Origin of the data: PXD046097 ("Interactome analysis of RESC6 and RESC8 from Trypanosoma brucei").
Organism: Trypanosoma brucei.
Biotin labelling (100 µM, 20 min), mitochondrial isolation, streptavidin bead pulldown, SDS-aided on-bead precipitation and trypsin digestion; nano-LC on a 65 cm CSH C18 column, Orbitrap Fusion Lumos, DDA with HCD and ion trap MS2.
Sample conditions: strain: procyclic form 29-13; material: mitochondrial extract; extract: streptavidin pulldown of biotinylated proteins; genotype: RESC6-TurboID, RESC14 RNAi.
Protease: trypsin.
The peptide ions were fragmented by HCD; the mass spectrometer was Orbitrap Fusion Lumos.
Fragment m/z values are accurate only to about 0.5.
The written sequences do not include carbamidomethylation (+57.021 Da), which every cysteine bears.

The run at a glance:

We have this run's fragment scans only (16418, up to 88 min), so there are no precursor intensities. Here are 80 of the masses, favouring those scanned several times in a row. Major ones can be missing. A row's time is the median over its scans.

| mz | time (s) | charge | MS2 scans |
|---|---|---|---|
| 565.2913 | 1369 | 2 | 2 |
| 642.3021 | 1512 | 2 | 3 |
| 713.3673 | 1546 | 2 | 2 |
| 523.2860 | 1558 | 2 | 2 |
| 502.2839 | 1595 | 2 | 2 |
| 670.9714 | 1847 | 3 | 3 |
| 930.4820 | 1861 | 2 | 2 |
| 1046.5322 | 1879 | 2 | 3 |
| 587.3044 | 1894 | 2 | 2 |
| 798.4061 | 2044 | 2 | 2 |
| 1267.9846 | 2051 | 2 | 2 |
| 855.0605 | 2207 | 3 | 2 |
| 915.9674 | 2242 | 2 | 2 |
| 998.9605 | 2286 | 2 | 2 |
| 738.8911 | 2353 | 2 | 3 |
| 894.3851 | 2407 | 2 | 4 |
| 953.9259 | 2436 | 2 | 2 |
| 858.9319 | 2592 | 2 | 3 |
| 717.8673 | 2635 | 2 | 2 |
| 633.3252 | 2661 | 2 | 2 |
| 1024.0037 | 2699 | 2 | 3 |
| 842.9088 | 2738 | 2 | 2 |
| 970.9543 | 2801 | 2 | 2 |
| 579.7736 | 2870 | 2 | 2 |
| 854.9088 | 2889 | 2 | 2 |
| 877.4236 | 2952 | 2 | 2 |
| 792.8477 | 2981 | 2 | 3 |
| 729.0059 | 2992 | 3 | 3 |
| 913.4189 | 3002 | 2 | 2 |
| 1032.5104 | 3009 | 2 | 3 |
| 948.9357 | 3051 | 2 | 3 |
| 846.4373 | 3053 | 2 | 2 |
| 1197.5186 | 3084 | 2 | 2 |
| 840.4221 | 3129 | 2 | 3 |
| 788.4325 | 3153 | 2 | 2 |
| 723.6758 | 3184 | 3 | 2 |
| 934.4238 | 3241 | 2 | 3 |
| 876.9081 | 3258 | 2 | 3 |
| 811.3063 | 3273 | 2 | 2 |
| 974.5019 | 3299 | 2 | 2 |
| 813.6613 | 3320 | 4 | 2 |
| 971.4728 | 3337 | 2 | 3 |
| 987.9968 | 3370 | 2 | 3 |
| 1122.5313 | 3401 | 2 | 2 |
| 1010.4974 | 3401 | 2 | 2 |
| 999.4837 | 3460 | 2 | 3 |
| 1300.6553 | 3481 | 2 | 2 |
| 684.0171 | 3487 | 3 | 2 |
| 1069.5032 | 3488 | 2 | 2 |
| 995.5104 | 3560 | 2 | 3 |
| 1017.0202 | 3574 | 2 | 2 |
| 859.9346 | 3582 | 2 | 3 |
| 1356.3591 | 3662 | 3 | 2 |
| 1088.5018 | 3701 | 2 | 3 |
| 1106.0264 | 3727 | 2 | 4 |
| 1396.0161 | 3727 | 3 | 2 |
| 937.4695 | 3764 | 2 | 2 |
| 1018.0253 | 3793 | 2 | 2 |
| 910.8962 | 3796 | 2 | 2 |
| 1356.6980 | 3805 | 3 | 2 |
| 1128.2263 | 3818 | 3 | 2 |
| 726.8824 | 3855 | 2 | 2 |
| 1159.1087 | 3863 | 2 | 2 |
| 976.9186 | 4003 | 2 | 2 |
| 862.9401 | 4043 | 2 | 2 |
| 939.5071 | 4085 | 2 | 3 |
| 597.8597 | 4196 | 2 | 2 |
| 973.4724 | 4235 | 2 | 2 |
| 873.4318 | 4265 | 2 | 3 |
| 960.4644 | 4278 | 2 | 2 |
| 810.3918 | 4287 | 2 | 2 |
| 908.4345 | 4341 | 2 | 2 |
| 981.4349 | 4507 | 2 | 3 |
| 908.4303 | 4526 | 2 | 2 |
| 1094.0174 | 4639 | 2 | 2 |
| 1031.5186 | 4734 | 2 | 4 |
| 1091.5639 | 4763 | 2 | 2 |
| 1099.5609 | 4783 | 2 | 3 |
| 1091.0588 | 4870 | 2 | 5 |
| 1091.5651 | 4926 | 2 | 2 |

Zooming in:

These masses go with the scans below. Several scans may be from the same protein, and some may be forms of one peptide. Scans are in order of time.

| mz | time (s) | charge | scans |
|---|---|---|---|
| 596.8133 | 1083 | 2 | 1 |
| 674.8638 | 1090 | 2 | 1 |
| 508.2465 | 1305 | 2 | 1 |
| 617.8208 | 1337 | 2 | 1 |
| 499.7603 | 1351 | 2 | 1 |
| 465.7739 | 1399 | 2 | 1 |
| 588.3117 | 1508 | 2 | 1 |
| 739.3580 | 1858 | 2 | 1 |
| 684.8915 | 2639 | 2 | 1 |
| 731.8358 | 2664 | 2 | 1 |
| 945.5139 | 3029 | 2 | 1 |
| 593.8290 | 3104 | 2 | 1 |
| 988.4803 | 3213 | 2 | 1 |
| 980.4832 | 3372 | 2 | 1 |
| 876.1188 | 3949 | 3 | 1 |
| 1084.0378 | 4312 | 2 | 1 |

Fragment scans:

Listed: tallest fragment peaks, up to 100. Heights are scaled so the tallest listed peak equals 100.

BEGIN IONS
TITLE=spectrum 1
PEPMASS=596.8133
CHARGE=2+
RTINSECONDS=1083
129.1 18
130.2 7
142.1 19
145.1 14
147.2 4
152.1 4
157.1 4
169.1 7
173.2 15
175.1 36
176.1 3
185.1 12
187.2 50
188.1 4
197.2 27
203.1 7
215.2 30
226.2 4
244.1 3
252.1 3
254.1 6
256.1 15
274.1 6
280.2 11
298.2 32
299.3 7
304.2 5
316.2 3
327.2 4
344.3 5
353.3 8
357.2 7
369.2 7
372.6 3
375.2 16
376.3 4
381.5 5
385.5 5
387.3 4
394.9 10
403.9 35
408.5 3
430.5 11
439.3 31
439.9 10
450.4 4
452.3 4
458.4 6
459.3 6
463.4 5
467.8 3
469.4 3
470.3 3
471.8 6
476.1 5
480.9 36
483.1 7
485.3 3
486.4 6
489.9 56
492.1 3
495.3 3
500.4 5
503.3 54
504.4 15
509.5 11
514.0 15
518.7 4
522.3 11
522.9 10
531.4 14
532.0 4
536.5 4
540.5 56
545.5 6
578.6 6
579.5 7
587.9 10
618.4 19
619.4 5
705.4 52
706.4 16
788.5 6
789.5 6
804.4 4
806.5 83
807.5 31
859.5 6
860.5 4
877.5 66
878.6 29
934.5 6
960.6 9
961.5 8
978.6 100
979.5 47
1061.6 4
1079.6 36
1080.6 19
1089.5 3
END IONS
Assignment: ITTATSDKAER (confidence 99%)
Ion assignments: 175.1 is y1; 187.2 is a2; 197.2 is b2-H2O; 215.2 is b2; 298.2 is b3-H2O; 304.2 is y2; 316.2 is b3; 353.3 is y6++; 357.2 is y3-H2O; 369.2 is b4-H2O; 375.2 is y3; 376.3 is y3 13C; 387.3 is b4; 394.9 is y7-H2O++; 403.9 is y7++; 430.5 is y8-H2O++; 439.3 is y8++; 470.3 is b5-H2O; 485.3 is y4-H2O; 486.4 is y4-NH3; 489.9 is y9++; 503.3 is y4; 504.4 is y4 13C; 531.4 is y10-H2O++; 540.5 is y10++; 587.9 is parent-H2O++; 618.4 is y5; 619.4 is y5 13C; 705.4 is y6; 706.4 is y6 13C; 788.5 is y7-H2O; 789.5 is y7-NH3; 806.5 is y7; 807.5 is y7 13C; 859.5 is y8-H2O; 877.5 is y8; 878.6 is y8 13C; 960.6 is y9-H2O; 978.6 is y9; 979.5 is y9 13C; 1061.6 is y10-H2O; 1079.6 is y10; 1080.6 is y10 13C

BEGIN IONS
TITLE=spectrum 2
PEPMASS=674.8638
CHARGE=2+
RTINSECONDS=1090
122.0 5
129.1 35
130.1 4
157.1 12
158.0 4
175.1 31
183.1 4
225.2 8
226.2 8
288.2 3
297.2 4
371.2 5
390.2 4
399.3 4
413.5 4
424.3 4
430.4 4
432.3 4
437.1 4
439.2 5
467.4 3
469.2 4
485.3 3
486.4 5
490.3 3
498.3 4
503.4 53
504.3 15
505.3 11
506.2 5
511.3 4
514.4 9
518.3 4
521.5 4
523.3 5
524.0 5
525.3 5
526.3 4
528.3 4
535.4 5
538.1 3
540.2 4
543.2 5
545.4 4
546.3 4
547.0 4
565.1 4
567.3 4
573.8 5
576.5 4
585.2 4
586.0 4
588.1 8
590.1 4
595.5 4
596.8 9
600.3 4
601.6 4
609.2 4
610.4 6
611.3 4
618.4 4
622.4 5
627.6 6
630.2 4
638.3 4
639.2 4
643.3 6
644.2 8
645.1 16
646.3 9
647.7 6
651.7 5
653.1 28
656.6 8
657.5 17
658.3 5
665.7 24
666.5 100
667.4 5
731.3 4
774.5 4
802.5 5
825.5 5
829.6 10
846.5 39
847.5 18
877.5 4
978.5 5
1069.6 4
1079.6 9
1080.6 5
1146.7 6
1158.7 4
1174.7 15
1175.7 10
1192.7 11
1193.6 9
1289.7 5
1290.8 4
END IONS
Against scan 1, the neutral mass is about 156.10 Da heavier. The peaks in common include that scan's y1, y4, y5, y8, y9 and y10. Shifted by that mass: scan 1's b2 to 371.2 (b3 here).
Assignment: RITTATSDKAER (confidence 99%)
Ion assignments: 129.1 is a1; 175.1 is y1; 371.2 is b3; 486.4 is y4-NH3; 503.4 is y4; 504.3 is y4 13C; 514.4 is b10-H2O++; 525.3 is b5-H2O; 596.8 is y11++; 618.4 is y5; 665.7 is parent-H2O++; 829.6 is b8-NH3; 846.5 is b8; 847.5 is b8 13C; 877.5 is y8; 978.5 is y9; 1079.6 is y10; 1080.6 is y10 13C; 1174.7 is b11; 1192.7 is y11; 1193.6 is y11 13C

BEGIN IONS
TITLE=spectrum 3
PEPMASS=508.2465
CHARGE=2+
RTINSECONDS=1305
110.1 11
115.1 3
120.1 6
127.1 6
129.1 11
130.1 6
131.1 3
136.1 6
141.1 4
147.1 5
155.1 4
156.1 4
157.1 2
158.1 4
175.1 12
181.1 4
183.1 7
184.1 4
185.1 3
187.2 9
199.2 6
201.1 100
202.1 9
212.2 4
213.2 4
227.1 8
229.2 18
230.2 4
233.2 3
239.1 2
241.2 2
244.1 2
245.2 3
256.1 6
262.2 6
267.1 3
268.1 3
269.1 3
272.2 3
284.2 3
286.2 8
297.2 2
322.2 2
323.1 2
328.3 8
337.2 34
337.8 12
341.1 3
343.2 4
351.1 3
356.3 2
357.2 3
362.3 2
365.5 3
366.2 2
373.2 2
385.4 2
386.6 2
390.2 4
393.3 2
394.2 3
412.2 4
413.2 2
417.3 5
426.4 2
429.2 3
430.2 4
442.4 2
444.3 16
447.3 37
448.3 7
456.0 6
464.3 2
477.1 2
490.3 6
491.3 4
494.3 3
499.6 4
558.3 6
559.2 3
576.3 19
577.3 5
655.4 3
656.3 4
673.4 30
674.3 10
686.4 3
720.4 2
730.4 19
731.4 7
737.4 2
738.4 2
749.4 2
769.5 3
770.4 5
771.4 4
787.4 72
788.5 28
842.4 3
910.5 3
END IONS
Assignment: DLGGPEGQSR (confidence 99%)
Ion assignments: 175.1 is y1; 201.1 is a2; 229.2 is b2; 244.1 is y2-H2O; 245.2 is y2-NH3; 262.2 is y2; 268.1 is b3-H2O; 286.2 is b3; 337.2 is y6++; 343.2 is b4; 373.2 is y3-NH3; 390.2 is y3; 430.2 is y4-NH3; 447.3 is y4; 448.3 is y4 13C; 558.3 is y5-H2O; 576.3 is y5; 577.3 is y5 13C; 655.4 is y6-H2O; 656.3 is y6-NH3; 673.4 is y6; 674.3 is y6 13C; 730.4 is y7; 731.4 is y7 13C; 770.4 is y8-NH3; 787.4 is y8; 788.5 is y8 13C

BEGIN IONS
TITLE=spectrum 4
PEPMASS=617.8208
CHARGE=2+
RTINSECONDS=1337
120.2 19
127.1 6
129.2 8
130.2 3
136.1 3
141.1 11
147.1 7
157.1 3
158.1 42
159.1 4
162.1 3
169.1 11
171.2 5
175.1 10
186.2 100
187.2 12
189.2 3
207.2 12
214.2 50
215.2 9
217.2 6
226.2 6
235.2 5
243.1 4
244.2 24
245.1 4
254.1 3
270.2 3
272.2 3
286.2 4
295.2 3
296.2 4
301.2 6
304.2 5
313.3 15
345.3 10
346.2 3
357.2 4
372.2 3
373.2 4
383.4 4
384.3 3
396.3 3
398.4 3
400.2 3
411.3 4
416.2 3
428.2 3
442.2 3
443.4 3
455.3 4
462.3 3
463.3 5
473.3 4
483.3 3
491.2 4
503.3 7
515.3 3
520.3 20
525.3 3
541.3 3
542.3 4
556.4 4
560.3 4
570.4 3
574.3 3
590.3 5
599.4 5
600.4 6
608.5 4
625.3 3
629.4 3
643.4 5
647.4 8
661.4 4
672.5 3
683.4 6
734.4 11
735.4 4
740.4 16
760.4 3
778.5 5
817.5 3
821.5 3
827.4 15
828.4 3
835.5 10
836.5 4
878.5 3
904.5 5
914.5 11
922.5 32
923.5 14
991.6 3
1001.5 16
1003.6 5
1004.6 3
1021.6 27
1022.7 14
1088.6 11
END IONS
Assignment: NVVSTSGSSATPK (confidence 99%)
Ion assignments: 129.2 is y1-H2O; 147.1 is y1; 186.2 is a2; 214.2 is b2; 226.2 is y2-H2O; 244.2 is y2; 295.2 is b3-H2O; 313.3 is b3; 345.3 is y3; 400.2 is b4; 416.2 is y4; 473.3 is a5; 483.3 is b5-H2O; 503.3 is y5; 570.4 is b6-H2O; 590.3 is y6; 629.4 is y7-H2O; 647.4 is y7; 734.4 is y8; 735.4 is y8 13C; 817.5 is y9-H2O; 835.5 is y9; 836.5 is y9 13C; 904.5 is y10-H2O; 922.5 is y10; 923.5 is y10 13C; 991.6 is b11; 1003.6 is y11-H2O; 1021.6 is y11; 1022.7 is y11 13C; 1088.6 is b12

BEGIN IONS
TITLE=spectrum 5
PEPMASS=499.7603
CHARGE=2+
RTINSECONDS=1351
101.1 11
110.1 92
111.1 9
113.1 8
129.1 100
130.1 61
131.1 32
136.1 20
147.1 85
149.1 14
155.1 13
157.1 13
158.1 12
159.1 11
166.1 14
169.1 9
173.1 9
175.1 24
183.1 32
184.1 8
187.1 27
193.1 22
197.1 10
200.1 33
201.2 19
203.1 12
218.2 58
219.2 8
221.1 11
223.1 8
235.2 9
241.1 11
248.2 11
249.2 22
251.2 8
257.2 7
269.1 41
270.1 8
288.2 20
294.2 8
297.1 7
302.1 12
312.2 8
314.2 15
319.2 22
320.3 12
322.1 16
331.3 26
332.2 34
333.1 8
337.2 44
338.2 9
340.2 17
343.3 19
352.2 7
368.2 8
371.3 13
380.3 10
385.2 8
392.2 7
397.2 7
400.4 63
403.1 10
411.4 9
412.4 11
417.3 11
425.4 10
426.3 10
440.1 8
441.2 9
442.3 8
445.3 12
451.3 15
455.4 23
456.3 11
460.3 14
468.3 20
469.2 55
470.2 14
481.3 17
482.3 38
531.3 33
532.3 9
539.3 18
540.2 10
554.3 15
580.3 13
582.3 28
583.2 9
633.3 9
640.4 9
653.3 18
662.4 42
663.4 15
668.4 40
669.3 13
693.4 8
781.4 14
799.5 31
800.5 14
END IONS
Assignment: AQHMAEIAK (confidence 99%)
Ion assignments: 110.1 is Imm-H; 129.1 is y1-H2O; 147.1 is y1; 183.1 is b2-NH3; 200.1 is b2; 218.2 is y2; 257.2 is y5-H2O++; 314.2 is y3-NH3; 319.2 is b3-H2O; 331.3 is y3; 332.2 is y6++; 337.2 is b3; 400.4 is y7++; 451.3 is b4-NH3; 460.3 is y4; 468.3 is b4; 531.3 is y5; 532.3 is y5 13C; 539.3 is b5; 662.4 is y6; 663.4 is y6 13C; 668.4 is b6; 669.3 is b6 13C; 781.4 is b7; 799.5 is y7; 800.5 is y7 13C

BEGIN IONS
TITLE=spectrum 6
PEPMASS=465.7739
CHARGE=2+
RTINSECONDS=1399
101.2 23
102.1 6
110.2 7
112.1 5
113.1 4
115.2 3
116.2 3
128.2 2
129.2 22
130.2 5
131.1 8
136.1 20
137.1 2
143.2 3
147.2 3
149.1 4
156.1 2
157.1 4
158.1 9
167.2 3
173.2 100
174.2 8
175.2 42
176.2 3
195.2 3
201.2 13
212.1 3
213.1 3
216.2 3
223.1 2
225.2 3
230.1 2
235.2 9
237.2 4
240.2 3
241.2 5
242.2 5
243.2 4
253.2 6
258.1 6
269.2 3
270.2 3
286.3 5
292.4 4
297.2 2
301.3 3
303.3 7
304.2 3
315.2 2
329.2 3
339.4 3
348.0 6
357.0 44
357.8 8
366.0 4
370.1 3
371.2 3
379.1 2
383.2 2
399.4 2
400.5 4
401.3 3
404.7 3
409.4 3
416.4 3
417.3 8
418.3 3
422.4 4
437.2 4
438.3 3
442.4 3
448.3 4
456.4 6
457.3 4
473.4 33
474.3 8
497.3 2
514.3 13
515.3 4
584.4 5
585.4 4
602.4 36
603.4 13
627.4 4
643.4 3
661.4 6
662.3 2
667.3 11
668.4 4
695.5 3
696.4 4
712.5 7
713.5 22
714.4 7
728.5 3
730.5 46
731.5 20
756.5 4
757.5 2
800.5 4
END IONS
Assignment: SLQEGLKR (confidence 99%)
Ion assignments: 157.1 is y1-H2O; 158.1 is y1-NH3; 173.2 is a2; 175.2 is y1; 201.2 is b2; 286.3 is y2-NH3; 301.3 is a3; 303.3 is y2; 329.2 is b3; 399.4 is y3-NH3; 416.4 is y3; 473.4 is y4; 474.3 is y4 13C; 497.3 is b5-H2O; 584.4 is y5-H2O; 602.4 is y5; 603.4 is y5 13C; 712.5 is y6-H2O; 713.5 is y6-NH3; 714.4 is y6-NH3 13C; 730.5 is y6; 731.5 is y6 13C; 756.5 is b7; 757.5 is b7 13C

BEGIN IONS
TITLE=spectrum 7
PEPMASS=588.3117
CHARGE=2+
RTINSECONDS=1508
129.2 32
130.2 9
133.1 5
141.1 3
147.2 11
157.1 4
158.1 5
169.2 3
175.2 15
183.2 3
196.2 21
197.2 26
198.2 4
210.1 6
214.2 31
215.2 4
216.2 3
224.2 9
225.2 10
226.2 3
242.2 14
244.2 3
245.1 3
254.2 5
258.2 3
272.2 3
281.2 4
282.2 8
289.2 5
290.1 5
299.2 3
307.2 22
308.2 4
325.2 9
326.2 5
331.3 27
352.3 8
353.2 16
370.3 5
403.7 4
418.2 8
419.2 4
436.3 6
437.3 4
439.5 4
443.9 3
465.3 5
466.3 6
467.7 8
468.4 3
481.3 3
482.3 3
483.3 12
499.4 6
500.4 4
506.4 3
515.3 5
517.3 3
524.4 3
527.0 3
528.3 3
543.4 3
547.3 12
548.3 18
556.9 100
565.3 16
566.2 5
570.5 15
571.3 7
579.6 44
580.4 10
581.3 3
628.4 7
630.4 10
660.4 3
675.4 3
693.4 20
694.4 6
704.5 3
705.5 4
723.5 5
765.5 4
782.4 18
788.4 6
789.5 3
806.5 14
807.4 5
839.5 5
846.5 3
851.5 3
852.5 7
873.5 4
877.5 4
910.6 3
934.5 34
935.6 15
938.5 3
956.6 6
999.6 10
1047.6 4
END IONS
Assignment: QLGALKEECK (confidence 99%)
Ion assignments: 129.2 is y1-H2O; 147.2 is y1; 214.2 is a2; 224.2 is b2-H2O; 225.2 is b2-NH3; 242.2 is b2; 281.2 is b3-H2O; 282.2 is b3-NH3; 289.2 is y2-H2O; 299.2 is b3; 307.2 is y2; 352.3 is b4-H2O; 353.2 is b4-NH3; 370.3 is b4; 418.2 is y3-H2O; 436.3 is y3; 465.3 is b5-H2O; 466.3 is b5-NH3; 467.7 is y8++; 483.3 is b5; 547.3 is y4-H2O; 548.3 is y4-NH3; 565.3 is y4; 566.2 is y4 13C; 579.6 is parent-H2O++; 675.4 is y5-H2O; 693.4 is y5; 694.4 is y5 13C; 723.5 is b7-NH3; 788.4 is y6-H2O; 806.5 is y6; 807.4 is y6 13C; 851.5 is b8-H2O; 852.5 is b8-NH3; 877.5 is y7; 934.5 is y8; 935.6 is y8 13C; 1047.6 is y9

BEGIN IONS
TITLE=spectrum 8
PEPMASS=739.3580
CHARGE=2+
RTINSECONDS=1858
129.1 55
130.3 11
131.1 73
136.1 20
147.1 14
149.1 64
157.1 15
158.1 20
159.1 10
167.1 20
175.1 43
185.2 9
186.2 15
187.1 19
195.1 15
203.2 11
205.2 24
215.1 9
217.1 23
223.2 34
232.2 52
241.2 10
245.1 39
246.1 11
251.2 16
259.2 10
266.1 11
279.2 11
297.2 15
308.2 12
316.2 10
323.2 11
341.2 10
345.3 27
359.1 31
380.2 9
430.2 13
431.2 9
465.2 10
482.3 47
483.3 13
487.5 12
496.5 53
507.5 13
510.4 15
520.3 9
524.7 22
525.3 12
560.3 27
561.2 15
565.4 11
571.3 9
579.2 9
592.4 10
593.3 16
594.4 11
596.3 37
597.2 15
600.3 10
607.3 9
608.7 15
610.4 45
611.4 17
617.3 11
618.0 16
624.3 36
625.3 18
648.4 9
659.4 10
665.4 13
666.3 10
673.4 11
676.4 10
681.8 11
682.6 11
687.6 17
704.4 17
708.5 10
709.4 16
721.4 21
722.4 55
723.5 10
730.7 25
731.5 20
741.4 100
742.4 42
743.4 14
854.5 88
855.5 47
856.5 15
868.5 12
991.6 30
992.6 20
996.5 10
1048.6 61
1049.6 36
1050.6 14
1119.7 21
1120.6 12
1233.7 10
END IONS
Assignment: DENAGHLMQHIGR (confidence 99%)
Ion assignments: 157.1 is y1-H2O; 158.1 is y1-NH3; 175.1 is y1; 215.1 is y2-NH3; 217.1 is a2; 232.2 is y2; 245.1 is b2; 341.2 is b3-H2O; 345.3 is y3; 359.1 is b3; 430.2 is b4; 482.3 is y4; 483.3 is y4 13C; 496.5 is y8++; 560.3 is y10++; 592.4 is y5-H2O; 593.3 is y5-NH3; 607.3 is b6-NH3; 610.4 is y5; 611.4 is y5 13C; 617.3 is y11++; 624.3 is b6; 625.3 is b6 13C; 741.4 is y6; 742.4 is y6 13C; 854.5 is y7; 855.5 is y7 13C; 868.5 is b8; 991.6 is y8; 992.6 is y8 13C; 996.5 is b9; 1048.6 is y9; 1049.6 is y9 13C; 1119.7 is y10; 1120.6 is y10 13C; 1233.7 is y11

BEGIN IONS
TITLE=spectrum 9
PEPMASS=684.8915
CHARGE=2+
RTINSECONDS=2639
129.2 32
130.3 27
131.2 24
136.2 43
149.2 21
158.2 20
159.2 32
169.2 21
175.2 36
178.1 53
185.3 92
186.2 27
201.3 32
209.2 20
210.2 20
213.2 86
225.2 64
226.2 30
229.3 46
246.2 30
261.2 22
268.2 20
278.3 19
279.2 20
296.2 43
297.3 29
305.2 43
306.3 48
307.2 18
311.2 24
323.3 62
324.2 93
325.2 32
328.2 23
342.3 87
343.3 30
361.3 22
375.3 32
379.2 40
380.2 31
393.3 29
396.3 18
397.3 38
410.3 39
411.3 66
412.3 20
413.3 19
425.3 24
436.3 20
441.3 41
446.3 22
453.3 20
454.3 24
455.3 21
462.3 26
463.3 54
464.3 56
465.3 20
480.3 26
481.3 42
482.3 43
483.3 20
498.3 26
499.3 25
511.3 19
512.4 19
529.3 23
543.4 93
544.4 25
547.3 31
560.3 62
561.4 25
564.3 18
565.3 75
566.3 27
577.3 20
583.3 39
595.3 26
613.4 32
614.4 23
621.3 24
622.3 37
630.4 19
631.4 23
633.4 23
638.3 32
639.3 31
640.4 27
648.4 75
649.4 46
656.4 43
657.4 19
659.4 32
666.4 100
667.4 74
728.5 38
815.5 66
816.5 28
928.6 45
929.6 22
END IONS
Assignment: IVEVLSGGAPAVEK (confidence 98%)
Ion assignments: 129.2 is y1-H2O; 185.3 is a2; 213.2 is b2; 324.2 is b3-H2O; 342.3 is b3; 375.3 is y3; 441.3 is b4; 446.3 is y4; 543.4 is y5; 544.4 is y5 13C; 614.4 is y6; 728.5 is y8; 815.5 is y9; 816.5 is y9 13C; 928.6 is y10; 929.6 is y10 13C

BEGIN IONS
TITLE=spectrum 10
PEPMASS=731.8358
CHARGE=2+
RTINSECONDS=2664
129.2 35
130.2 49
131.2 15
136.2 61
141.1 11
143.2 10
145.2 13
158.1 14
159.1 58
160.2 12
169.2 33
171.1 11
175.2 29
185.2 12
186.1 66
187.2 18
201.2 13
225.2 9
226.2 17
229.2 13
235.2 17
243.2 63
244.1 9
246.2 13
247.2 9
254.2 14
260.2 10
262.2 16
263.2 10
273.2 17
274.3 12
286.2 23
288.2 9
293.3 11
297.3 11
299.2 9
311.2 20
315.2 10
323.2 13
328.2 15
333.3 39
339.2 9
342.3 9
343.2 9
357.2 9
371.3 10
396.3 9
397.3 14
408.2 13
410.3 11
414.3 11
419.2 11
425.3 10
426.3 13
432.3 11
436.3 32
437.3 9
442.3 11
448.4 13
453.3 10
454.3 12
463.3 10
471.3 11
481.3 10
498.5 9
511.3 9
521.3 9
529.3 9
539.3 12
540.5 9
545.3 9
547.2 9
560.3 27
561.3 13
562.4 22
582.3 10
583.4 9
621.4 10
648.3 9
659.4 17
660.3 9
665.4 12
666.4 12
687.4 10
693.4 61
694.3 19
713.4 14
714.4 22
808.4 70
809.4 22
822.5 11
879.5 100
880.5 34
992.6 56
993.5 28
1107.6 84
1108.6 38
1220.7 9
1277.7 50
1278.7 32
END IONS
Assignment: GQGLDLADMNDASR (confidence 99%)
Ion assignments: 158.1 is a2 or y1-NH3; 169.2 is b2-NH3; 175.2 is y1; 186.1 is b2; 225.2 is b3-H2O; 226.2 is b3-NH3; 243.2 is b3; 262.2 is y2; 315.2 is y3-H2O; 328.2 is a4; 333.3 is y3; 339.2 is b4-NH3; 448.4 is y4; 453.3 is b5-H2O; 454.3 is b5-NH3; 471.3 is b5; 545.3 is y5-NH3 or y10-H2O++; 562.4 is y5; 693.4 is y6; 694.3 is y6 13C; 808.4 is y7; 809.4 is y7 13C; 879.5 is y8; 880.5 is y8 13C; 992.6 is y9; 993.5 is y9 13C; 1107.6 is y10; 1108.6 is y10 13C; 1220.7 is y11; 1277.7 is y12; 1278.7 is y12 13C

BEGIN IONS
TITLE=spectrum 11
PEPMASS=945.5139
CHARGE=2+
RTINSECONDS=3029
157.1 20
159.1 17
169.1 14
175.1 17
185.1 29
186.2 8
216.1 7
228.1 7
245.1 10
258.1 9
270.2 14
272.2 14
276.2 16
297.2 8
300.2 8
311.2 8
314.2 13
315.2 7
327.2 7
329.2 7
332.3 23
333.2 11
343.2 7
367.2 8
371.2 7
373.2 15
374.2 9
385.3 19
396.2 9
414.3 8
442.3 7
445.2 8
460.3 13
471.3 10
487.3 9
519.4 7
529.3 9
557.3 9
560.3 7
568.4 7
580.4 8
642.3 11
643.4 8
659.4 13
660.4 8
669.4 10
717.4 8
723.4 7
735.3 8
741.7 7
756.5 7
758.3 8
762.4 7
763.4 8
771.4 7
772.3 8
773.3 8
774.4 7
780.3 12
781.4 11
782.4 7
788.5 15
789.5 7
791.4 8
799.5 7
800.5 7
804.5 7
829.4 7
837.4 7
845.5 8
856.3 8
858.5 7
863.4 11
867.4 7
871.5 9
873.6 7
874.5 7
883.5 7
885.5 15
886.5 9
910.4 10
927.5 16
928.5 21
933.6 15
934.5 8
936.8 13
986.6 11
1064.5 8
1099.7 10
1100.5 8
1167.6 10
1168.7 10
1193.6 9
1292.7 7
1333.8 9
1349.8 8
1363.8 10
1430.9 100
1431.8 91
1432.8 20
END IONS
Assignment: SPFKPSFLTPENAVTVR (confidence 98%)
Ion assignments: 157.1 is a2; 175.1 is y1; 185.1 is b2; 314.2 is b3-H2O; 332.3 is b3; 442.3 is b4-H2O; 460.3 is b4; 529.3 is a5; 557.3 is b5; 642.3 is y6-NH3; 659.4 is y6; 763.4 is a7; 771.4 is y7-NH3; 788.5 is y7; 789.5 is y7 13C; 791.4 is b7; 867.4 is y8-H2O; 885.5 is y8; 936.8 is parent-H2O++; 986.6 is y9; 1099.7 is y10; 1100.5 is y10 13C; 1333.8 is y12; 1430.9 is y13; 1431.8 is y13 13C

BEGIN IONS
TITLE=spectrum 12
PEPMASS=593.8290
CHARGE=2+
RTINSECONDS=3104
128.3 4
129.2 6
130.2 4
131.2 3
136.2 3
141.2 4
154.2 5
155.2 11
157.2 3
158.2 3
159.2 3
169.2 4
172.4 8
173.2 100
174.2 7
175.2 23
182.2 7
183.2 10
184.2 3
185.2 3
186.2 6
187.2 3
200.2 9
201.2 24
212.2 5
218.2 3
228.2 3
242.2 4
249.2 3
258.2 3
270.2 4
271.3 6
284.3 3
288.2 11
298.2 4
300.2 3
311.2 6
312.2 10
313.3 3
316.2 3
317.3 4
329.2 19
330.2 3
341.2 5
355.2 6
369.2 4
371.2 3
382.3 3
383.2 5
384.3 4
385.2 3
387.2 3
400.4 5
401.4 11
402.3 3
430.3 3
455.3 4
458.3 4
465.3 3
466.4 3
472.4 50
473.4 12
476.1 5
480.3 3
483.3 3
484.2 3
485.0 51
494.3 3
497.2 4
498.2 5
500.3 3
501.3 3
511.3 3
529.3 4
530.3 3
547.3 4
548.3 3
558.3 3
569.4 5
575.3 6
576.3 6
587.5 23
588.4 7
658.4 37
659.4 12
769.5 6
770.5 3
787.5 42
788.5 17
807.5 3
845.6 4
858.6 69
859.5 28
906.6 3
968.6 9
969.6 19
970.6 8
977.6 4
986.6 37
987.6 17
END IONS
Assignment: SIQAEADALLR (confidence 99%)
Ion assignments: 157.2 is y1-H2O; 158.2 is y1-NH3; 173.2 is a2; 175.2 is y1; 183.2 is b2-H2O; 201.2 is b2; 271.3 is y2-NH3; 288.2 is y2; 311.2 is b3-H2O; 312.2 is b3-NH3; 329.2 is b3; 382.3 is b4-H2O; 383.2 is b4-NH3; 400.4 is b4; 401.4 is y3; 402.3 is y3 13C; 472.4 is y4; 473.4 is y4 13C; 485.0 is y9-H2O++; 511.3 is b5-H2O; 529.3 is b5; 587.5 is y5; 588.4 is y5 13C; 658.4 is y6; 659.4 is y6 13C; 787.5 is y7; 788.5 is y7 13C; 858.6 is y8; 859.5 is y8 13C; 968.6 is y9-H2O; 969.6 is y9-NH3; 970.6 is y9-NH3 13C; 986.6 is y9; 987.6 is y9 13C

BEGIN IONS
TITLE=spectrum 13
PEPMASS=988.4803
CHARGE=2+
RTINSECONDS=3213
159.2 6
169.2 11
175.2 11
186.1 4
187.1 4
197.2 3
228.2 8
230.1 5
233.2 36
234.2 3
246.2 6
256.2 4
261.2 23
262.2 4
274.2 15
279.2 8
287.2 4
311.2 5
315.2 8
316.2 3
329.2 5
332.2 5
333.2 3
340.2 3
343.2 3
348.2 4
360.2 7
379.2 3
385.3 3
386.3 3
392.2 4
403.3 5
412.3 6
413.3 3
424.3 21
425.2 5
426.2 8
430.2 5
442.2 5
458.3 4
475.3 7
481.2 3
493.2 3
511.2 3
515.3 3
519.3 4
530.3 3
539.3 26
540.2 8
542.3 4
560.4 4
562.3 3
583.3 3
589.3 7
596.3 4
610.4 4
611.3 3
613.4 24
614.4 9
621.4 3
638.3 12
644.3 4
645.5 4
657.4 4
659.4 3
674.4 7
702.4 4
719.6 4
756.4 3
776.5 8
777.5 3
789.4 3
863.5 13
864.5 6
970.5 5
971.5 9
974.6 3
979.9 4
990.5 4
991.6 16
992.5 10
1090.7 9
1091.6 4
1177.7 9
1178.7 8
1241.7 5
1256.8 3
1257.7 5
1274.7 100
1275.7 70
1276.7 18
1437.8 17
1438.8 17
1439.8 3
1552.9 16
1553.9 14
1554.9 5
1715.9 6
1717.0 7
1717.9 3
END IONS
Assignment: M[Oxidation]LYDYPSVQSYPIEVR (confidence 99%)
Ion assignments: 175.2 is y1; 233.2 is a2; 256.2 is y2-H2O; 261.2 is b2; 274.2 is y2; 385.3 is y3-H2O; 403.3 is y3; 424.3 is b3; 425.2 is b3 13C; 511.2 is a4; 539.3 is b4; 540.2 is b4 13C; 596.3 is y5-NH3; 613.4 is y5; 614.4 is y5 13C; 638.3 is y11++; 674.4 is a5; 702.4 is b5; 719.6 is y12++; 776.5 is y6; 777.5 is y6 13C; 863.5 is y7; 864.5 is y7 13C; 974.6 is y8-NH3; 991.6 is y8; 992.5 is y8 13C; 1090.7 is y9; 1091.6 is y9 13C; 1177.7 is y10; 1178.7 is y10 13C; 1256.8 is y11-H2O; 1257.7 is y11-NH3; 1274.7 is y11; 1275.7 is y11 13C; 1437.8 is y12; 1438.8 is y12 13C; 1552.9 is y13; 1553.9 is y13 13C; 1715.9 is y14; 1717.0 is y14 13C

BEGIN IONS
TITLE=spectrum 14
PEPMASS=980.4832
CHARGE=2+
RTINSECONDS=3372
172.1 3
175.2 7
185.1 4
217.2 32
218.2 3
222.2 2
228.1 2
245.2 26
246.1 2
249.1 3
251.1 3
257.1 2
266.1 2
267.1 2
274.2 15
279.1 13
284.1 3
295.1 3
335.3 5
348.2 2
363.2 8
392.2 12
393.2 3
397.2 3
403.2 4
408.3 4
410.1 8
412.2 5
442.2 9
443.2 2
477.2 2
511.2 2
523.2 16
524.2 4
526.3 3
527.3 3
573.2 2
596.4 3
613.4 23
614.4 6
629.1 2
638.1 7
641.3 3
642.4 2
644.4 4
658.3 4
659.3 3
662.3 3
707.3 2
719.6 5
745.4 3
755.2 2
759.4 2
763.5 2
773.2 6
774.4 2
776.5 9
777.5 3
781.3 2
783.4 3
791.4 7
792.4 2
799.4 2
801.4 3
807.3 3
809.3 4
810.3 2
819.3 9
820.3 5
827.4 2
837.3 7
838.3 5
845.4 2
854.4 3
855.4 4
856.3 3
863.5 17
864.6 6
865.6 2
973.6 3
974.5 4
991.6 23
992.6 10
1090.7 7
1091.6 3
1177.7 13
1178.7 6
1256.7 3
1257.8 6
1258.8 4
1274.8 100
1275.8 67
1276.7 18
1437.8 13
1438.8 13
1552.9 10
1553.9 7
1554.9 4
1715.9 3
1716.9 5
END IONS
Relative to scan 13, this peptide measures about 15.99 Da lighter. Recurring here: scan 13's y8, y9, y10, y11, y12, y12++, y13 and y14. Moved by the same mass: scan 13's b2 to 245.2, b3 to 408.3, b4 to 523.2.
Assignment: MLYDYPSVQSYPIEVR (confidence 99%)
Ion assignments: 175.2 is y1; 217.2 is a2; 245.2 is b2; 274.2 is y2; 403.2 is y3; 408.3 is b3; 523.2 is b4; 524.2 is b4 13C; 596.4 is y5-NH3; 613.4 is y5; 614.4 is y5 13C; 658.3 is a5; 719.6 is y12++; 776.5 is y6; 777.5 is y6 13C; 783.4 is b6; 845.4 is y7-H2O; 863.5 is y7; 864.6 is y7 13C; 973.6 is y8-H2O; 974.5 is y8-NH3; 991.6 is y8; 992.6 is y8 13C; 1090.7 is y9; 1091.6 is y9 13C; 1177.7 is y10; 1178.7 is y10 13C; 1256.7 is y11-H2O; 1257.8 is y11-NH3; 1258.8 is y11-NH3 13C; 1274.8 is y11; 1275.8 is y11 13C; 1437.8 is y12; 1438.8 is y12 13C; 1552.9 is y13; 1553.9 is y13 13C; 1715.9 is y14

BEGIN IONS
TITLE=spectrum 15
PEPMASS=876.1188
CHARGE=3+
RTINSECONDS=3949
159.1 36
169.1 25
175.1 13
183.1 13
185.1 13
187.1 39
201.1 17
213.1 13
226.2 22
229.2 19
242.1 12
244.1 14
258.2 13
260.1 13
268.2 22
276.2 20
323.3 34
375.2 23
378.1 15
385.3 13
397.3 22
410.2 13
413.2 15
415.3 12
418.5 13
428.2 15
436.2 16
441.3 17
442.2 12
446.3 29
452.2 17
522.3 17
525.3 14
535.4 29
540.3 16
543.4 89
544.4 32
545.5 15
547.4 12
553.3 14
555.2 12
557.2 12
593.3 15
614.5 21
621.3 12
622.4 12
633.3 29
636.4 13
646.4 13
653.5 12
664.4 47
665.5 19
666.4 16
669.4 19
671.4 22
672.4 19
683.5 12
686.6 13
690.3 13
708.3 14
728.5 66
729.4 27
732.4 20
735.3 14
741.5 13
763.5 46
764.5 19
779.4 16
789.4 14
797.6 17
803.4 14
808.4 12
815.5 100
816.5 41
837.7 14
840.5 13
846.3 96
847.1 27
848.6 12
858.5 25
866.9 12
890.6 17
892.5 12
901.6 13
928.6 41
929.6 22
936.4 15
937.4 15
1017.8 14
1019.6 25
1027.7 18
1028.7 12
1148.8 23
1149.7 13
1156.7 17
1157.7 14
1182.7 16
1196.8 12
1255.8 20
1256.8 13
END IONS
Relative to scan 9, this peptide measures about 1257.57 Da heavier. The peaks in common include scan 9's y3, y4, y5, y6, y8, y9 and y10.
Assignment: GEGSDFDVEPPKIVEVLSGGAPAVEK (confidence 99%)
Ion assignments: 159.1 is a2; 169.1 is b2-H2O; 187.1 is b2; 226.2 is b3-H2O; 244.1 is b3; 258.2 is y2-H2O; 276.2 is y2; 375.2 is y3; 428.2 is b5-H2O or y4-H2O; 446.3 is y4; 525.3 is y5-H2O; 543.4 is y5; 544.4 is y5 13C; 593.3 is b6; 614.5 is y6; 671.4 is y7; 686.6 is b13++; 690.3 is b7-H2O; 708.3 is b7; 728.5 is y8; 729.4 is y8 13C; 797.6 is y16++ or y9-H2O; 815.5 is y9; 816.5 is y9 13C; 846.3 is y17++; 928.6 is y10; 929.6 is y10 13C; 936.4 is b9; 1017.8 is y20++; 1027.7 is y11; 1028.7 is y11 13C; 1148.8 is y22++; 1156.7 is y12; 1157.7 is y12 13C; 1255.8 is y13; 1256.8 is y13 13C

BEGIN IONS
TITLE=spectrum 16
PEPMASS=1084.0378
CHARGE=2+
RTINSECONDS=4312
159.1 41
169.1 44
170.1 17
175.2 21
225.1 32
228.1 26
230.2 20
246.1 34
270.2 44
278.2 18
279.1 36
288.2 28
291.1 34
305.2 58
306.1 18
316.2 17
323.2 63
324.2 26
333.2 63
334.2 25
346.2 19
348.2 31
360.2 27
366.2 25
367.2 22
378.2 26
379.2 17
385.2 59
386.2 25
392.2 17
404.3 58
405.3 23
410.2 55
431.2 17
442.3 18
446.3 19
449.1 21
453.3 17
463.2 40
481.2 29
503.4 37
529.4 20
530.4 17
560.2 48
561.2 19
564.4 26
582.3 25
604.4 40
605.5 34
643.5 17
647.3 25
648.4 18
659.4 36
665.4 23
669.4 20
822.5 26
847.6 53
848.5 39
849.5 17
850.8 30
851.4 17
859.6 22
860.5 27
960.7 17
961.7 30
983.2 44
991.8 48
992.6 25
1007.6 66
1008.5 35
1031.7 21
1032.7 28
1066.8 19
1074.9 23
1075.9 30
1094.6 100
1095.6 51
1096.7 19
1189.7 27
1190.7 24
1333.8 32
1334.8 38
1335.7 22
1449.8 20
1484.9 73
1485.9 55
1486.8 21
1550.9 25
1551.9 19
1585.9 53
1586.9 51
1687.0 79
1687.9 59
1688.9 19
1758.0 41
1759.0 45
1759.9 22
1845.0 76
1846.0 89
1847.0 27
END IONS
Assignment: not identified

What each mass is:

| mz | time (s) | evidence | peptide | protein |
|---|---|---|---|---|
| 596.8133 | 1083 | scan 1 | ITTATSDKAER | Phytoene synthase (Q383T9) |
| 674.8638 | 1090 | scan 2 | RITTATSDKAER | Phytoene synthase (Q383T9) |
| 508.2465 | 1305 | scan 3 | DLGGPEGQSR | Phytoene synthase (Q383T9) |
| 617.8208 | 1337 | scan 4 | NVVSTSGSSATPK | Phytoene synthase (Q383T9) |
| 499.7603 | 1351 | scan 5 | AQHMAEIAK | Phytoene synthase (Q383T9) |
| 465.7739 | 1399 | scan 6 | SLQEGLKR | Ubiquitin-like domain-containing protein (Q38G04) |
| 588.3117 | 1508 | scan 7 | QLGALKEECK | Ubiquitin-like domain-containing protein (Q38G04) |
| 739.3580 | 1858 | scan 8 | DENAGHLMQHIGR | Phytoene synthase (Q383T9) |
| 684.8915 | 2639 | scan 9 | IVEVLSGGAPAVEK | Ubiquitin-like domain-containing protein (Q38G04) |
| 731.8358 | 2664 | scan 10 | GQGLDLADMNDASR | Ubiquitin-like domain-containing protein (Q38G04) |
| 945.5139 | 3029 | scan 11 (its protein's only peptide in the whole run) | SPFKPSFLTPENAVTVR | Tb05.6E7.870 (rests on one peptide) |
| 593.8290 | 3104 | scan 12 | SIQAEADALLR | Ubiquitin-like domain-containing protein (Q38G04) |
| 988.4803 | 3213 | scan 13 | M[Oxidation]LYDYPSVQSYPIEVR | Ubiquitin-like domain-containing protein (Q38G04) |
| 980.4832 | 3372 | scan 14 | MLYDYPSVQSYPIEVR | Ubiquitin-like domain-containing protein (Q38G04) |
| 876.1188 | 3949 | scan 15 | GEGSDFDVEPPKIVEVLSGGAPAVEK | Ubiquitin-like domain-containing protein (Q38G04) |
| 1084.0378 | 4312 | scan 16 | not assigned | - |

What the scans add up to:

- Scans 1, 2, 3, 4, 5 and 8: 6 peptides of Phytoene synthase (Tb11.01.1660, Q383T9). These scans cover residues 85-93, 102-114, 163-172, 196-207 and 374-386 of its 553 residues.
- Scans 6, 7, 9, 10, 12, 13, 14 and 15: 7 peptides of Ubiquitin-like domain-containing protein (Tb09.160.0370, Q38G04). These scans cover residues 35-58, 63-70, 105-115, 150-175 and 357-372 of its 379 residues.